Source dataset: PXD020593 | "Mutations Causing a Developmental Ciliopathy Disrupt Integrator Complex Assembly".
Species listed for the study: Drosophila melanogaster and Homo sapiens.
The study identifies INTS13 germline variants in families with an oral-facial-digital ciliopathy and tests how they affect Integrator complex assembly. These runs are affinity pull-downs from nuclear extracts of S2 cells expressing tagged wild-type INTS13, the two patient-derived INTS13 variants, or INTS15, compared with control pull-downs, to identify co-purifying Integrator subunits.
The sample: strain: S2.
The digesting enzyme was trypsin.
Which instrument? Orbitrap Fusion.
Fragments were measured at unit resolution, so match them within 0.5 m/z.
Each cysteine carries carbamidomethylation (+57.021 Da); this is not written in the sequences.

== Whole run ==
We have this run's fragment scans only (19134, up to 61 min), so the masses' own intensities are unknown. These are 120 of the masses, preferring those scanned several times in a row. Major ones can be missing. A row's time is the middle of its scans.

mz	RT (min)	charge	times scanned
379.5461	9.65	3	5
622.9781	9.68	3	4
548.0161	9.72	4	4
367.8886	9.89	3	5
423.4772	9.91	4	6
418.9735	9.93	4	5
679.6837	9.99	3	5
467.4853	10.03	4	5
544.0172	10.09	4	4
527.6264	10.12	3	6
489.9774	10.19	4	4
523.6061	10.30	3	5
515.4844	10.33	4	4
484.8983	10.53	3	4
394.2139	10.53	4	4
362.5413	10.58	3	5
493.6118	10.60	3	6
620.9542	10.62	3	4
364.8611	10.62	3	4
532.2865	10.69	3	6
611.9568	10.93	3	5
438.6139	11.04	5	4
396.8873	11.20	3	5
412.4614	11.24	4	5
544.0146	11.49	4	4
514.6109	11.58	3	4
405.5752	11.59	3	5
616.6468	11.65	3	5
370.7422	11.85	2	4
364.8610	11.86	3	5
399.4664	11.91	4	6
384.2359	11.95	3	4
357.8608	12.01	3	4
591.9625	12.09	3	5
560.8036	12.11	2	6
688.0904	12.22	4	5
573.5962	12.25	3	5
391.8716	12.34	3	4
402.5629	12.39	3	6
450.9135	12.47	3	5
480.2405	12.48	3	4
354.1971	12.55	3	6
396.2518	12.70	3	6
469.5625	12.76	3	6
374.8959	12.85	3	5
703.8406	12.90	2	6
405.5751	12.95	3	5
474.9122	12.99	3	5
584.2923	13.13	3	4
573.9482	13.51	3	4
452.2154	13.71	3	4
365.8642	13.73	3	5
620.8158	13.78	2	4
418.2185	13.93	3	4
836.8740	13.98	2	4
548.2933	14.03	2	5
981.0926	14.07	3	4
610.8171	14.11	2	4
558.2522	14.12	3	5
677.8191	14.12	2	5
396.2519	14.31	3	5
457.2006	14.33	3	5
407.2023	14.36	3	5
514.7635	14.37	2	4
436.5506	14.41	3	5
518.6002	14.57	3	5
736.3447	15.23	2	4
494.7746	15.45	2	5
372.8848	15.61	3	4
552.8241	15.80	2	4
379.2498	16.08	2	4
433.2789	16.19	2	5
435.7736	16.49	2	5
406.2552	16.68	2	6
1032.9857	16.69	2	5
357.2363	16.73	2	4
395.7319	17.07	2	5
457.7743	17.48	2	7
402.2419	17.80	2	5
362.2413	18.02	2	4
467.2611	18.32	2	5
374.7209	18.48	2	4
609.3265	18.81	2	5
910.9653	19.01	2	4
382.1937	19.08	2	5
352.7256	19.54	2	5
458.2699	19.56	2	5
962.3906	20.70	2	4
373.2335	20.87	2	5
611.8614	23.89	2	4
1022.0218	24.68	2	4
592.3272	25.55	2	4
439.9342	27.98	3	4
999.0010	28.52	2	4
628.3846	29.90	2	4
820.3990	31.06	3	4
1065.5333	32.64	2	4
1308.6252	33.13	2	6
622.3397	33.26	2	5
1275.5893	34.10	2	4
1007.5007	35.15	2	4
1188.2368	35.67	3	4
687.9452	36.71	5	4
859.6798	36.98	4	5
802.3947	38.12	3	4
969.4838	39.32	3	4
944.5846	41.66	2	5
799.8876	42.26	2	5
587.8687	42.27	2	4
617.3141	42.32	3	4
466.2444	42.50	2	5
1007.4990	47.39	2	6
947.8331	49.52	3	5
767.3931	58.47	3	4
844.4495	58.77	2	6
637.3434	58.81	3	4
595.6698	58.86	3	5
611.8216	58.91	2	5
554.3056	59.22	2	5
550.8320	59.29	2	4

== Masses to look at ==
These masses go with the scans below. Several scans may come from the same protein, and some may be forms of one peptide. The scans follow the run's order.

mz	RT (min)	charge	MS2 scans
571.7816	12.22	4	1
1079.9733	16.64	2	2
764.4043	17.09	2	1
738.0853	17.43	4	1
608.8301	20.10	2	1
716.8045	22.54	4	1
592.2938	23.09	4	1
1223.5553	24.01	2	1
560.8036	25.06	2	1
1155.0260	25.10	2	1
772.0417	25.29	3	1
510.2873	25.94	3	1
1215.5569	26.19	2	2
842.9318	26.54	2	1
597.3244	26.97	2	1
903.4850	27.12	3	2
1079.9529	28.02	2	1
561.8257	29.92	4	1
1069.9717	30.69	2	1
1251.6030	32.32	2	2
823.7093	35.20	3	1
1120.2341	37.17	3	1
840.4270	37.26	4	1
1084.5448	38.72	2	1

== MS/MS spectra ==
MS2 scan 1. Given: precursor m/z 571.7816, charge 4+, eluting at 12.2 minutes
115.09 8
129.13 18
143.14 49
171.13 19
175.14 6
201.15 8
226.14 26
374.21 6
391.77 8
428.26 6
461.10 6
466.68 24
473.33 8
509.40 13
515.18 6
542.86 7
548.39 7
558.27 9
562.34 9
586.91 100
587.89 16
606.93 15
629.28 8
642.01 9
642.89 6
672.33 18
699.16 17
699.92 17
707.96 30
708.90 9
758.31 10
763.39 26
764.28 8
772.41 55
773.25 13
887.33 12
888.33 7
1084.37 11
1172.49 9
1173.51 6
Annotation:
m/z 586.91: y11++
m/z 466.68: y13+++
m/z 699.16: y13++
m/z 887.33: b9+
m/z 758.31: b8+
m/z 1172.49: y11+
m/z 558.27: b6+
m/z 629.28: b7+
m/z 391.77: y11+++
m/z 473.33: y4+
m/z 888.33: b9+ isotope
m/z 1173.51: y11+ isotope
m/z 374.21: y3+
m/z 175.14: y1+
Assignment: SKEAAAAEEPQPSDEGDVVAKR
Probability correct: 0.90
Source protein: LD15904p (pzg, Q9VP57)

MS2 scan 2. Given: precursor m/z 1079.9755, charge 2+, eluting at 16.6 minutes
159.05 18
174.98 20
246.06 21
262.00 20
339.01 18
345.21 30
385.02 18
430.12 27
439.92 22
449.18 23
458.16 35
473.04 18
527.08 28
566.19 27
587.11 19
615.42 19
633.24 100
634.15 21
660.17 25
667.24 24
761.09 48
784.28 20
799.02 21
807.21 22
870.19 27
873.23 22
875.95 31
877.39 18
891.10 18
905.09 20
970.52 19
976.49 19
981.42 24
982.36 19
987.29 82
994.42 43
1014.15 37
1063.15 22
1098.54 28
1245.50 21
Annotation:
m/z 633.24: y7+
m/z 987.29: y10+
m/z 994.42: y20++
m/z 458.16: b5+
m/z 345.21: b4+ or y4-NH3+
m/z 527.08: b6-H2O+
m/z 430.12: a5+
m/z 660.17: b7+
m/z 449.18: y5+
m/z 873.23: y9-NH3+
m/z 799.02: y16-H2O++
m/z 634.15: y7+ isotope
Assignment: DGDGLSDPASEQPEQPSSASGK
Probability correct: 0.90
Source protein: Protein wings apart-like (wapl, Q9W517)

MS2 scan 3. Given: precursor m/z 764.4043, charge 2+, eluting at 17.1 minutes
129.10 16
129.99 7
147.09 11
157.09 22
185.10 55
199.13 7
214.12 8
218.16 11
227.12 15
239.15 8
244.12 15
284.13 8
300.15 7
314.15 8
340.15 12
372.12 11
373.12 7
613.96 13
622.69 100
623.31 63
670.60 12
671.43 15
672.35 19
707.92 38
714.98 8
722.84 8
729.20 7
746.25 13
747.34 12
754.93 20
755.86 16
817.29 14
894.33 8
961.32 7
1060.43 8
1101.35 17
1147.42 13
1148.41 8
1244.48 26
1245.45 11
Annotation:
m/z 622.69: y12++
m/z 185.10: b2+
m/z 1244.48: y12+
m/z 157.09: a2+
m/z 672.35: y13++
m/z 817.29: y8+
m/z 746.25: y7+
m/z 1147.42: y11+
m/z 1245.45: y12+ isotope
m/z 218.16: y2+
m/z 147.09: y1+
m/z 284.13: b3+
m/z 1148.41: y11+ isotope
m/z 894.33: b9-NH3+
m/z 1060.43: y10+
m/z 300.15: y3-NH3+
Assignment: ALVPSDQAEQATVAK
Probability correct: 0.99
Source protein: Protein wings apart-like (wapl, Q9W517)

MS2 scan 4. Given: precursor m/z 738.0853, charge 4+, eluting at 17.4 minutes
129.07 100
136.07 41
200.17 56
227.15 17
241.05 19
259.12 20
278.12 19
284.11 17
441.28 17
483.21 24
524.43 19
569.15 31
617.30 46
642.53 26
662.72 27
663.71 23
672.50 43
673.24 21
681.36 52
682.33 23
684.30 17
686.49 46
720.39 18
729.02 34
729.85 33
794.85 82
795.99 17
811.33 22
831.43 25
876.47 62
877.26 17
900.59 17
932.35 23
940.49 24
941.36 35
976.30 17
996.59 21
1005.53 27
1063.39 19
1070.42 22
Annotation:
m/z 129.07: y1-H2O+
m/z 794.85: y13++ or b14++
m/z 876.47: y14++
m/z 200.17: b2+
m/z 681.36: b12++
m/z 617.30: y10++
m/z 672.50: b12-H2O++
m/z 136.07: immonium Y
m/z 941.36: y15++
m/z 569.15: y4+
m/z 1005.53: y16++
m/z 940.49: b9+
m/z 483.21: b5+
m/z 932.35: y15-NH3++ or y15-H2O++
m/z 811.33: b8+
m/z 1070.42: y17++
m/z 996.59: y16-H2O++
m/z 259.12: y2-NH3+
m/z 524.43: y8++ or y13-H2O+++
m/z 278.12: b6++
m/z 684.30: y5+
Assignment: AKPDAAQEEEEYNLQADFTDDHREK
Probability correct: 0.99
Source protein: RH42110p (Dmel\CG11123, Q7JX95)

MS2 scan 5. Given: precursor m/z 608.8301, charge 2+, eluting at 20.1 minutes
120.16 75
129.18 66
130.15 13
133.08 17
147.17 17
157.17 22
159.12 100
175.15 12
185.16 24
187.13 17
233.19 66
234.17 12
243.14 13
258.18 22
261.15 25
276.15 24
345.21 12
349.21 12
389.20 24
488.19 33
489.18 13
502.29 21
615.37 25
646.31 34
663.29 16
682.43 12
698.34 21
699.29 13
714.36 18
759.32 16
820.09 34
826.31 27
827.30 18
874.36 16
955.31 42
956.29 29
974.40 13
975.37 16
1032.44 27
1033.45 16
Annotation:
m/z 646.31: y6+
m/z 488.19: y9++
m/z 1032.44: y10+
m/z 185.16: b2+
m/z 157.17: a2+ or y1-H2O+
m/z 874.36: y8+
m/z 1033.45: y10+ isotope
m/z 759.32: y7+
m/z 975.37: y9+
m/z 345.21: y3+
m/z 175.15: y1+
Assignment: LAGTDISDVAVR
Probability correct: 0.99
Source protein: JmjC domain-containing histone demethylation protein 1 (Kdm2, Q9VHH9)

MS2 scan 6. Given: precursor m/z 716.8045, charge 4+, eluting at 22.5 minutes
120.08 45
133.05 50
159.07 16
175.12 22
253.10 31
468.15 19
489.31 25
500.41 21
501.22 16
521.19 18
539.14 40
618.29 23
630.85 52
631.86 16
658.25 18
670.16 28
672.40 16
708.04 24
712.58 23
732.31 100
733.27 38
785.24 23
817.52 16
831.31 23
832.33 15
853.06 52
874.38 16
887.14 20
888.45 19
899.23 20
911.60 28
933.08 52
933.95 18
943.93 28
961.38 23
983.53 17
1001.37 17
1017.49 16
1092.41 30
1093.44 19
Annotation:
m/z 732.31: y6+
m/z 933.08: y15++
m/z 853.06: y14++
m/z 120.08: immonium F
m/z 539.14: b5+
m/z 733.27: y6+ isotope
m/z 253.10: b2+
m/z 1092.41: y9+
m/z 943.93: b16++
m/z 670.16: b6+
m/z 489.31: y4+
m/z 785.24: b7+
m/z 961.38: y8-NH3+
m/z 831.31: y7+
m/z 712.58: prec-H2O++++
m/z 618.29: y5+
m/z 175.12: y1+
m/z 899.23: b8+
m/z 887.14: b15++
m/z 1093.44: y9+ isotope
m/z 468.15: b4+
m/z 521.19: b5-H2O+
m/z 983.53: y16++
m/z 817.52: y13++
m/z 1017.49: b17++
m/z 832.33: y7+ isotope
Assignment: DHNTAMDNTCAMCHINFVNENSLR
Probability correct: 0.99
Source protein: LD15904p (pzg, Q9VP57)

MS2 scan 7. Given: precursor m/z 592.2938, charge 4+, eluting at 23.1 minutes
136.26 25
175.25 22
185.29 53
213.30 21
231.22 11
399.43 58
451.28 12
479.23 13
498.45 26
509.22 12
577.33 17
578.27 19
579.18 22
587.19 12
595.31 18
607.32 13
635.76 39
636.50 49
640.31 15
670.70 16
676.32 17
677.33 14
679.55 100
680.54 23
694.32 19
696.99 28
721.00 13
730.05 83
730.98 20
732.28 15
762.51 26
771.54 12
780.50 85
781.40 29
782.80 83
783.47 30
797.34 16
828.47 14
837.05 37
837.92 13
Annotation:
m/z 679.55: y12++
m/z 780.50: y14++
m/z 730.05: y13++
m/z 399.43: y6++ or y10-H2O+++
m/z 635.76: y11++
m/z 837.05: y15++
m/z 136.26: immonium Y
m/z 175.25: y1+
m/z 694.32: b6+
m/z 578.27: b5-NH3+
m/z 595.31: b5+
m/z 676.32: b6-H2O+
m/z 577.33: b11++ or b5-H2O+
m/z 797.34: y6+
m/z 479.23: b4-NH3+
m/z 607.32: y10++
m/z 721.00: y13-H2O++
m/z 771.54: y14-H2O++
Assignment: QFGYVVLTTSGGIMDHEEARR
Probability correct: 0.99
Source protein: Small ribosomal subunit protein uS8A (RpS15Aa, P48149) (or a close relative)

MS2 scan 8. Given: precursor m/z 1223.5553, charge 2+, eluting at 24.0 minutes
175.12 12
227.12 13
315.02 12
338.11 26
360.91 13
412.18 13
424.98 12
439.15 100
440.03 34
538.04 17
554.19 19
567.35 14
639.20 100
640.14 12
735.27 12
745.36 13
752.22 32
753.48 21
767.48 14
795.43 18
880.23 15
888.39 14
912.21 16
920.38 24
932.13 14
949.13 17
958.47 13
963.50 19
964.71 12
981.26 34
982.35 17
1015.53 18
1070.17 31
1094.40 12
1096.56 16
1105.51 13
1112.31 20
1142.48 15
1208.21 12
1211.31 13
Annotation:
m/z 439.15: y3+
m/z 639.20: y5+
m/z 440.03: y3+ isotope
m/z 981.26: y8+
m/z 752.22: y6+
m/z 338.11: b3-H2O+ or y2+
m/z 1112.31: y9+
m/z 538.04: y4+ or b5-H2O+
m/z 982.35: y8+ isotope
m/z 880.23: y7+
m/z 932.13: b8+
m/z 888.39: y14++
m/z 640.14: y5+ isotope
m/z 1094.40: y9-H2O+
m/z 735.27: y6-NH3+
Assignment: LIEAEDNM[Oxidation]NCQMTQITVTYR
Probability correct: 0.95
Source protein: Small nuclear ribonucleoprotein Sm D3 (SmD3, O44437)

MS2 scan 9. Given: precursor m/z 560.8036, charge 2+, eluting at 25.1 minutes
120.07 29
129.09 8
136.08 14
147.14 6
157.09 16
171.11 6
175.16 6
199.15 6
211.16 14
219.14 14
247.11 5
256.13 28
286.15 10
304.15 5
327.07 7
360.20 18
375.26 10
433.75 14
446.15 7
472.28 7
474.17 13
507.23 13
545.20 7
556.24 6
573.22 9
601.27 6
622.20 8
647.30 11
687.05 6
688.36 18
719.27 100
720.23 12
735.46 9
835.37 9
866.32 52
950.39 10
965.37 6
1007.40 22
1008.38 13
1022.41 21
Annotation:
m/z 120.07: immonium F
m/z 1007.40: y9+
m/z 688.36: y6+
m/z 157.09: y1-H2O+
m/z 1008.38: y9+ isotope
m/z 286.15: b3+
m/z 950.39: y8+
m/z 835.37: y7+
m/z 472.28: y4+
m/z 601.27: y5+
m/z 175.16: y1+
m/z 171.11: b2+
Assignment: IGDFSEIALR
Probability correct: 0.99
Source protein: LD24910p (Dmel\CG8010, Q9VWJ4)

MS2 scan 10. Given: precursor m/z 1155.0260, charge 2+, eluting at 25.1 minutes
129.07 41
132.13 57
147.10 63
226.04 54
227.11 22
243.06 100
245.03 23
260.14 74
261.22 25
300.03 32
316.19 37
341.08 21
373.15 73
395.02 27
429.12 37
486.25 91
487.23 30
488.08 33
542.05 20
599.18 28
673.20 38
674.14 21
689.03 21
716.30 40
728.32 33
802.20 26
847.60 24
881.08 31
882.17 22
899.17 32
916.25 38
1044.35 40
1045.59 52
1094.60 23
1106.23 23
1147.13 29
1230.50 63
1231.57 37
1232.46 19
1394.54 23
Annotation:
m/z 243.06: b2+
m/z 486.25: y4+
m/z 260.14: y2+
m/z 373.15: y3+
m/z 147.10: y1+
m/z 1230.50: y11+
m/z 226.04: b2-NH3+
m/z 129.07: y1-H2O+
m/z 1044.35: y9+
m/z 916.25: b8+
m/z 673.20: b6+
m/z 1231.57: y11+ isotope
m/z 429.12: b4+
m/z 728.32: y6+
m/z 899.17: b8-NH3+
m/z 300.03: b3+
m/z 487.23: y4+ isotope
m/z 599.18: y5+
m/z 674.14: b6+ isotope
Assignment: NQGEEDNEYGESNDEILIIK
Probability correct: 0.99
Source protein: DNA-directed RNA polymerase II subunit RPB3 (Polr2C, O97183)

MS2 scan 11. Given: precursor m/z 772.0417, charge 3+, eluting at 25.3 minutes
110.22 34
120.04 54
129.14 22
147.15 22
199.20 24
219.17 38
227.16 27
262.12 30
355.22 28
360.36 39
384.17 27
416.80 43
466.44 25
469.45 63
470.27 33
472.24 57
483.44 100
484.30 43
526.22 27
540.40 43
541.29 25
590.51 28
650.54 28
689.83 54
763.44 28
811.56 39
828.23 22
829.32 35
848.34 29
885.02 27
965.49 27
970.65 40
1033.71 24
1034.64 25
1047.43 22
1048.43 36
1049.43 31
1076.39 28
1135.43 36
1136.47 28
Annotation:
m/z 472.24: y4+
m/z 120.04: immonium F
m/z 970.65: y17++ or b18++
m/z 811.56: y14++
m/z 885.02: y15++
Assignment: TSGEGNFYYDVGAPLRDPSLR
Probability correct: 0.90
Source protein: Transcriptional adapter 1-1 (Ada1-1, Q8IP99) (or a close relative)

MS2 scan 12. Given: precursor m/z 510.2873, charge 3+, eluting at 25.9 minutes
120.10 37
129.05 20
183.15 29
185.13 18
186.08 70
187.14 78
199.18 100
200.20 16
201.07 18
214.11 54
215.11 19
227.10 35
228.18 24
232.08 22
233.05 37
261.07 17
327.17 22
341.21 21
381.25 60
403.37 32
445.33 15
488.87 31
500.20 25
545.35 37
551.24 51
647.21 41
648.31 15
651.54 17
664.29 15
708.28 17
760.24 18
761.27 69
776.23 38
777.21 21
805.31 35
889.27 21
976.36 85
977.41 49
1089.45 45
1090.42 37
Annotation:
m/z 199.18: a2+
m/z 976.36: y8+
m/z 977.41: y8+ isotope
m/z 1089.45: y9+
m/z 647.21: y5+
m/z 776.23: y6+
m/z 120.10: immonium F
m/z 545.35: y9++
m/z 1090.42: y9+ isotope
m/z 227.10: b2+
m/z 488.87: y8++
m/z 500.20: y4+
m/z 777.21: y6+ isotope
m/z 341.21: b3+
m/z 889.27: y7+
m/z 651.54: y11++
m/z 708.28: y12++
m/z 648.31: y5+ isotope
m/z 445.33: y7++
Assignment: LLNVISLEFSHTR
Probability correct: 0.99
Source protein: JmjC domain-containing histone demethylation protein 1 (Kdm2, Q9VHH9)

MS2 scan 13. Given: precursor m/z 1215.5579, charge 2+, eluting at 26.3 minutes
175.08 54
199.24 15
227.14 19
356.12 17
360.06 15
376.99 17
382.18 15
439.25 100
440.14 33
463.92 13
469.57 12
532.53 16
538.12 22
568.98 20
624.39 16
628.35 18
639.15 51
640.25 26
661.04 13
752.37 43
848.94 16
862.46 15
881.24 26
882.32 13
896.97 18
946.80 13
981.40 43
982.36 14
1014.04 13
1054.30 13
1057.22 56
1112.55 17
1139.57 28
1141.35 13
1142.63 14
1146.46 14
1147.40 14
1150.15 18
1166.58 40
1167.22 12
Against scan 8, this peptide measures about 15.99 Da lighter. Shared peaks include that scan's y3+, y5+, y6+, y8+ and y9+.
Annotation:
m/z 439.25: y3+
m/z 175.08: y1+
m/z 639.15: y5+
m/z 981.40: y8+
m/z 752.37: y6+
m/z 440.14: y3+ isotope
m/z 640.25: y5+ isotope
m/z 538.12: y4+ or b5-H2O+
m/z 227.14: b2+
m/z 1150.15: y19-H2O++
m/z 356.12: b3+
m/z 1112.55: y9+
m/z 199.24: a2+
m/z 862.46: y7-H2O+
m/z 982.36: y8+ isotope
Assignment: LIEAEDNMNCQMTQITVTYR
Probability correct: 0.90
Source protein: Small nuclear ribonucleoprotein Sm D3 (SmD3, O44437)

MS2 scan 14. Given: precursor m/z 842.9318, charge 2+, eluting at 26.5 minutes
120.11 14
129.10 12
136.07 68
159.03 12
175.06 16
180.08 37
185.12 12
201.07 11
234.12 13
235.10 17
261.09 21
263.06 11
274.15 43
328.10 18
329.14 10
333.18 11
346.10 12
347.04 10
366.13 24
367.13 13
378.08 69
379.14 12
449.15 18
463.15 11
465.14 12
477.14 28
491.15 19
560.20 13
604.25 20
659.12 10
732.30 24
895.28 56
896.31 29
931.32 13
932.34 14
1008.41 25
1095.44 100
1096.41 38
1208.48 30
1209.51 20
Annotation:
m/z 1095.44: y9+
m/z 378.08: b3+
m/z 136.07: immonium Y
m/z 895.28: y7+
m/z 274.15: y2+
m/z 1096.41: y9+ isotope
m/z 1208.48: y10+
m/z 896.31: y7+ isotope
m/z 477.14: b4+
m/z 1008.41: y8+
m/z 732.30: y6+
m/z 604.25: y5+
m/z 1209.51: y10+ isotope
m/z 449.15: a4+
m/z 175.06: y1+
m/z 379.14: b3+ isotope
m/z 659.12: b6-H2O+
Assignment: VDYVISLYQTNDVR
Probability correct: 0.99
Source protein: Retrovirus-related Gag polyprotein from transposon 297 (gag, P20828)

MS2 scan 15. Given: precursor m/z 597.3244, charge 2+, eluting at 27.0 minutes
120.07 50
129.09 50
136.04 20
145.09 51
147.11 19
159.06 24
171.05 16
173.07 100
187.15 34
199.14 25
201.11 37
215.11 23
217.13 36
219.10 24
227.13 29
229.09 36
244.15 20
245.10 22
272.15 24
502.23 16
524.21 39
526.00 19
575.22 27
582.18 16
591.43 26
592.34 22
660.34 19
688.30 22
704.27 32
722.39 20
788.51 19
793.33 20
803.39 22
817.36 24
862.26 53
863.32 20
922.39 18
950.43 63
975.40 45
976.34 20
Annotation:
m/z 173.07: b2+
m/z 862.26: b8+
m/z 145.09: a2+
m/z 120.07: immonium F
m/z 975.40: b9+
m/z 575.22: y5+
m/z 272.15: b3+
m/z 219.10: y2+
m/z 863.32: b8+ isotope
m/z 976.34: b9+ isotope
m/z 793.33: y7+
m/z 722.39: y6+
m/z 244.15: a3+
m/z 922.39: y8+
Assignment: TAVEAFKDILS
Probability correct: 0.99
Source protein: RH42110p (Dmel\CG11123, Q7JX95)

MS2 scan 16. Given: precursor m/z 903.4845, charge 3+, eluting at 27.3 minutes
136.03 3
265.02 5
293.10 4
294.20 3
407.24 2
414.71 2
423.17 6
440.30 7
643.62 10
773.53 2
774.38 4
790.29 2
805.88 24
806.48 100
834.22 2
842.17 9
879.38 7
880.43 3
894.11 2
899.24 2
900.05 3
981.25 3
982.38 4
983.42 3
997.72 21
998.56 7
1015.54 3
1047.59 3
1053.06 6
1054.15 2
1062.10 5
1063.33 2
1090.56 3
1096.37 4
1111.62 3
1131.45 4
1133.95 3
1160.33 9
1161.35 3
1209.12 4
Annotation: none made
Assignment: unidentified

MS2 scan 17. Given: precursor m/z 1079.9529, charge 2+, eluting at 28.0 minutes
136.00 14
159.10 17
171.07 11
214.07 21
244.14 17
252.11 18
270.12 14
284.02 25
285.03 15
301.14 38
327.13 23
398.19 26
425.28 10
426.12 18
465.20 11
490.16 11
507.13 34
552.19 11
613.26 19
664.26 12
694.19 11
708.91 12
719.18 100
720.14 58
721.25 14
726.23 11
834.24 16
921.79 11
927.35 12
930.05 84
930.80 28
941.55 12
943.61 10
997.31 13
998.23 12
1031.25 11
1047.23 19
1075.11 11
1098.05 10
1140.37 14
Annotation:
m/z 719.18: y6+
m/z 930.05: y16++
m/z 720.14: y6+ isotope
m/z 301.14: b2+
m/z 507.13: y4+
m/z 398.19: b3+
m/z 284.02: b2-NH3+
m/z 834.24: y7+
m/z 136.00: immonium Y
m/z 997.31: y8+
m/z 490.16: y4-NH3+
m/z 552.19: b5-H2O+
m/z 726.23: b7+
Assignment: WNPTAGVCFEYDPDNSMR
Probability correct: 0.90
Source protein: DNA-directed RNA polymerase II subunit RPB3 (Polr2C, O97183)

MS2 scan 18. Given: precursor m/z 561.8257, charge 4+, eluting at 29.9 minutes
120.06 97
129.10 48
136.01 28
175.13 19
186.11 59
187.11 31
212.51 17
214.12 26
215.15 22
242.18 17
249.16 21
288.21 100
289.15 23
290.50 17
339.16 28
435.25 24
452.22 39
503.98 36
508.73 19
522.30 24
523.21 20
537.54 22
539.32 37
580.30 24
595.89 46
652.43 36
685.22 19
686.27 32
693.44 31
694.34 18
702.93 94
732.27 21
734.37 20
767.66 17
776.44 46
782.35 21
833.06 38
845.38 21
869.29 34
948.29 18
Annotation:
m/z 288.21: y2+
m/z 120.06: immonium F
m/z 702.93: y12++
m/z 595.89: y10++
m/z 776.44: y13++
m/z 452.22: b4+
m/z 833.06: y14++
m/z 539.32: y9++
m/z 652.43: y11++
m/z 869.29: y7+
m/z 693.44: b6+
m/z 339.16: b3+
m/z 214.12: a2+
m/z 580.30: b5+
m/z 732.27: y6+
m/z 175.13: y1+
m/z 694.34: b6+ isotope
m/z 242.18: b2+
Assignment: KLPIQLFTILAHHDITDLR
Probability correct: 0.99
Source protein: Retrovirus-related Gag polyprotein from transposon 297 (gag, P20828)

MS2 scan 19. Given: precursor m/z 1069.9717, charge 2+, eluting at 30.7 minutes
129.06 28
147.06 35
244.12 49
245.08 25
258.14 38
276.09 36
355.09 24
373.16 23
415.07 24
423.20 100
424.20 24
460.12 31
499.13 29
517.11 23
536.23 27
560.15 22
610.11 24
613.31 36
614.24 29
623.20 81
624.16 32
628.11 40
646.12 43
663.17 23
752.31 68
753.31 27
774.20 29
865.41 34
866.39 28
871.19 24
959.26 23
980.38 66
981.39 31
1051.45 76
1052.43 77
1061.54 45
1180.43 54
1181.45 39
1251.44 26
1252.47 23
Annotation:
m/z 423.20: y3+
m/z 623.20: y5+
m/z 1051.45: y9+
m/z 752.31: y6+
m/z 980.38: y8+
m/z 1180.43: y10+
m/z 244.12: b3+
m/z 646.12: b7+
m/z 628.11: b7-H2O+
m/z 1181.45: y10+ isotope
m/z 276.09: y2+
m/z 147.06: y1+
m/z 865.41: y7+
m/z 624.16: y5+ isotope
m/z 460.12: b5+
m/z 981.39: y8+ isotope
m/z 774.20: b8+
m/z 499.13: b6-H2O+
m/z 129.06: b2+ or y1-H2O+
m/z 536.23: y4+
m/z 753.31: y6+ isotope
m/z 1251.44: y11+
m/z 355.09: b4-H2O+
m/z 424.20: y3+ isotope
m/z 871.19: b9-NH3+
m/z 517.11: b6+
m/z 373.16: b4+
m/z 959.26: b10+
m/z 1252.47: y11+ isotope
Assignment: AGDESGEQNAEADIESLFEK
Probability correct: 0.99
Source protein: LD15904p (pzg, Q9VP57)

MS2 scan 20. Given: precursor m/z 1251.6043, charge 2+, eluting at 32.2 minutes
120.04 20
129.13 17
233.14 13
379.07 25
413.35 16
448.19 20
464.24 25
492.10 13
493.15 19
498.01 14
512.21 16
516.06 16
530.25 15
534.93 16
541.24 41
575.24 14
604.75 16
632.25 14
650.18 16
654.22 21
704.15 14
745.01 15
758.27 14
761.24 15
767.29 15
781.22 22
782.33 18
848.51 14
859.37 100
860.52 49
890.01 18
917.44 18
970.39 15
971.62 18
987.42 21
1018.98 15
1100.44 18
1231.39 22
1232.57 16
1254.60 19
Annotation:
m/z 859.37: y8+
m/z 860.52: y8+ isotope
m/z 379.07: b4+
m/z 464.24: a5+
m/z 987.42: y9+
m/z 448.19: y4+
m/z 120.04: immonium F
m/z 1100.44: y10+
m/z 761.24: b8-H2O+
m/z 970.39: y9-NH3+
m/z 632.25: y6-NH3+
m/z 575.24: b6-H2O+
m/z 704.15: b7-H2O+
m/z 492.10: b5+
Assignment: SSGFITEGEYEAMLQPLNSTSIK
Probability correct: 0.90
Source protein: Polycomb protein Su(z)12 (Su(z)12, Q9NJG9)

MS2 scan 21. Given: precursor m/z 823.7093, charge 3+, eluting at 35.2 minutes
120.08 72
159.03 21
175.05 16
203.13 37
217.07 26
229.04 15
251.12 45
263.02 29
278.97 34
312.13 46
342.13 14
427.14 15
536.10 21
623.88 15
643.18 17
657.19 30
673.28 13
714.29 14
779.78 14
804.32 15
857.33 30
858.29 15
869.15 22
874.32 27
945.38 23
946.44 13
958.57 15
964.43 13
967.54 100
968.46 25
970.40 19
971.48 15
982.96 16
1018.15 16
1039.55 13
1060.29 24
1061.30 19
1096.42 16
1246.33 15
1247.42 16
Annotation:
m/z 120.08: immonium F
m/z 251.12: a2+
m/z 278.97: b2+
m/z 857.33: y7-NH3+
m/z 874.32: y7+
m/z 1060.29: y9+
m/z 945.38: y8+
m/z 869.15: y14++ or b14-H2O++
m/z 159.03: immonium W
m/z 1061.30: y9+ isotope
m/z 643.18: y5+
m/z 175.05: y1+
m/z 1096.42: a9+ or y18++
m/z 804.32: y13++
m/z 623.88: y10++
m/z 1246.33: y10+
m/z 858.29: y7-NH3+ isotope
m/z 714.29: y6+
m/z 673.28: y11++
m/z 946.44: y8+ isotope
m/z 1039.55: y17++
Assignment: FMLNNLEDFVWDACASHIMR
Probability correct: 0.99
Source protein: RH42110p (Dmel\CG11123, Q7JX95)

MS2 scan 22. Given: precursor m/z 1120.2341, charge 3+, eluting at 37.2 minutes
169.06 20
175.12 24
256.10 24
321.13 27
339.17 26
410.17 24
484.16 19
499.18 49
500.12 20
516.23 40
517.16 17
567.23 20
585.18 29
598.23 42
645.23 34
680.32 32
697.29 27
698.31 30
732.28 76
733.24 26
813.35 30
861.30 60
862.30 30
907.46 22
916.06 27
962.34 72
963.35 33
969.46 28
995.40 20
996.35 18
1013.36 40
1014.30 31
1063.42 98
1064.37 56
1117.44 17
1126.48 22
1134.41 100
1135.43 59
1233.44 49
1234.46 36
Annotation:
m/z 1134.41: y10+
m/z 1063.42: y9+
m/z 732.28: y6+
m/z 962.34: y8+
m/z 861.30: y7+
m/z 1135.43: y10+ isotope
m/z 1064.37: y9+ isotope
m/z 1233.44: y11+
m/z 499.18: y4-NH3+
m/z 516.23: y4+
m/z 1013.36: b9+
m/z 1234.46: y11+ isotope
m/z 645.23: y5+
m/z 963.35: y8+ isotope
m/z 680.32: b6-H2O+
m/z 1014.30: b9+ isotope
m/z 862.30: y7+ isotope
m/z 813.35: b7+
m/z 698.31: b6+
m/z 585.18: b5+
m/z 969.46: b19-H2O++
m/z 916.06: y18++
m/z 733.24: y6+ isotope
m/z 175.12: y1+
m/z 1126.48: b10+
m/z 995.40: b9-H2O+
m/z 500.12: y4-NH3+ isotope
m/z 567.23: b5-H2O+
m/z 484.16: b4+
m/z 517.16: y4+ isotope
m/z 1117.44: y10-NH3+ or y22++
Assignment: LLQETIDEALSDSLPASTAAVVATTESENNIR
Probability correct: 0.99
Source protein: LD15904p (pzg, Q9VP57)

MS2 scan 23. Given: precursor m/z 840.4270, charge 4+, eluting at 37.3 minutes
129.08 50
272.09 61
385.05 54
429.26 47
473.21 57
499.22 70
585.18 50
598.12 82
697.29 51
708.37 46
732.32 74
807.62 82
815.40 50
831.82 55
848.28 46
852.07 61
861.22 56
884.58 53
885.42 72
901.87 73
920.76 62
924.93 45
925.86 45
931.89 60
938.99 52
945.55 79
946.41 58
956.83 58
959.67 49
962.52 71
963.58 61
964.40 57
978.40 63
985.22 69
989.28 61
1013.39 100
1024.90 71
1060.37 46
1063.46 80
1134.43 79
Same neutral mass as scan 22, in a different charge state and at about the same time. Shared peaks include scan 22's b5+, b9+, y6+, y7+, y8+, y9+ and y10+.
Annotation:
m/z 1013.39: b9+
m/z 1063.46: y9+
m/z 1134.43: y10+
m/z 732.32: y6+
m/z 962.52: y8+
m/z 978.40: b19++
m/z 861.22: y7+
m/z 831.82: y16++
m/z 585.18: b5+
Assignment: LLQETIDEALSDSLPASTAAVVATTESENNIR
Probability correct: 0.90
Source protein: LD15904p (pzg, Q9VP57)

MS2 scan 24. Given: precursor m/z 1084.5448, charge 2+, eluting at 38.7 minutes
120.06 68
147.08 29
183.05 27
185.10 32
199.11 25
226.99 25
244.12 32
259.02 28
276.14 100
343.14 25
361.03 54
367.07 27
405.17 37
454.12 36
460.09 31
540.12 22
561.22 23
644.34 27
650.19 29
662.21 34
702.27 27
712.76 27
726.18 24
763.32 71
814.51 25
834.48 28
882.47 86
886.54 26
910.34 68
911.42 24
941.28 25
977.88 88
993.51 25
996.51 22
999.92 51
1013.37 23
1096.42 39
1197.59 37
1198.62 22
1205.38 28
Annotation:
m/z 276.14: b2+
m/z 882.47: y14++
m/z 763.32: y6+
m/z 910.34: y7+
m/z 361.03: y2+
m/z 1096.42: y8+
m/z 405.17: b3+
m/z 1197.59: y9+
m/z 662.21: y5+
m/z 460.09: y3+
m/z 259.02: b2-NH3+
m/z 702.27: a6+
m/z 343.14: y2-H2O+
m/z 911.42: y7+ isotope
m/z 561.22: y4+
m/z 1198.62: y9+ isotope
Assignment: FQEPIDQLTWFTTTVWR
Probability correct: 0.99
Source protein: IP20969p (CG33462-RA, B3DNG4)

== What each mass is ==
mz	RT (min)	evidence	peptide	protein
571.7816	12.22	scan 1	SKEAAAAEEPQPSDEGDVVAKR	pzg
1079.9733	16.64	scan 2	DGDGLSDPASEQPEQPSSASGK	wapl
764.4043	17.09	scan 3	ALVPSDQAEQATVAK	wapl
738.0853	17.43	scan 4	AKPDAAQEEEEYNLQADFTDDHREK	RH42110p (Q7JX95)
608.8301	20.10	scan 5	LAGTDISDVAVR	Kdm2
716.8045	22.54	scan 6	DHNTAMDNTCAMCHINFVNENSLR	pzg
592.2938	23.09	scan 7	QFGYVVLTTSGGIMDHEEARR	RpS15Aa (or a close relative)
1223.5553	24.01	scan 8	LIEAEDNM[Oxidation]NCQMTQITVTYR	SmD3
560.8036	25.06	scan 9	IGDFSEIALR	LD24910p (Q9VWJ4)
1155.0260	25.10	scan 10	NQGEEDNEYGESNDEILIIK	Polr2C
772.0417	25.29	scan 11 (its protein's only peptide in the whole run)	TSGEGNFYYDVGAPLRDPSLR	Ada1-1 (or a close relative) (rests on one peptide)
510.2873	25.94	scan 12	LLNVISLEFSHTR	Kdm2
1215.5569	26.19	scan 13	LIEAEDNMNCQMTQITVTYR	SmD3
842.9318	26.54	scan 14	VDYVISLYQTNDVR	gag
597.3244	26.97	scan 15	TAVEAFKDILS	RH42110p (Q7JX95)
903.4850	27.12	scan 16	not assigned	-
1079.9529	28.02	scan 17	WNPTAGVCFEYDPDNSMR	Polr2C
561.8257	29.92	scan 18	KLPIQLFTILAHHDITDLR	gag
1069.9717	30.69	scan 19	AGDESGEQNAEADIESLFEK	pzg
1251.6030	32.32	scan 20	SSGFITEGEYEAMLQPLNSTSIK	Su(z)12
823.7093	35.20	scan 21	FMLNNLEDFVWDACASHIMR	RH42110p (Q7JX95)
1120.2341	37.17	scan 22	LLQETIDEALSDSLPASTAAVVATTESENNIR	pzg
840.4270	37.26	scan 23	LLQETIDEALSDSLPASTAAVVATTESENNIR	pzg
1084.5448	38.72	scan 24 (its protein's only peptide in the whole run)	FQEPIDQLTWFTTTVWR	IP20969p (B3DNG4) (rests on one peptide)

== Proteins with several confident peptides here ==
- Scans 1, 6, 19, 22 and 23: 4 peptides of LD15904p (pzg, Q9VP57). These scans cover residues 288-311, 460-491, 548-567 and 710-731 of its 996 residues.
- Scans 2 and 3: 2 peptides of Protein wings apart-like (wapl, Q9W517). These scans cover residues 195-216 and 980-994 of its 1741 residues.
- Scans 4, 15 and 21: 3 peptides of RH42110p (Dmel\CG11123, Q7JX95). These scans cover residues 157-181, 192-211 and 655-665 of its 665 residues.
- Scans 5 and 12: 2 peptides of JmjC domain-containing histone demethylation protein 1 (Kdm2, Q9VHH9). These scans cover residues 172-184 and 1219-1230 of its 1345 residues.
- Scans 10 and 17: 2 peptides of DNA-directed RNA polymerase II subunit RPB3 (Polr2C, O97183). These scans cover residues 134-153 and 177-194 of its 275 residues.
- Scans 14 and 18: 2 peptides of Retrovirus-related Gag polyprotein from transposon 297 (gag, P20828). These scans cover residues 40-53 and 159-177 of its 414 residues.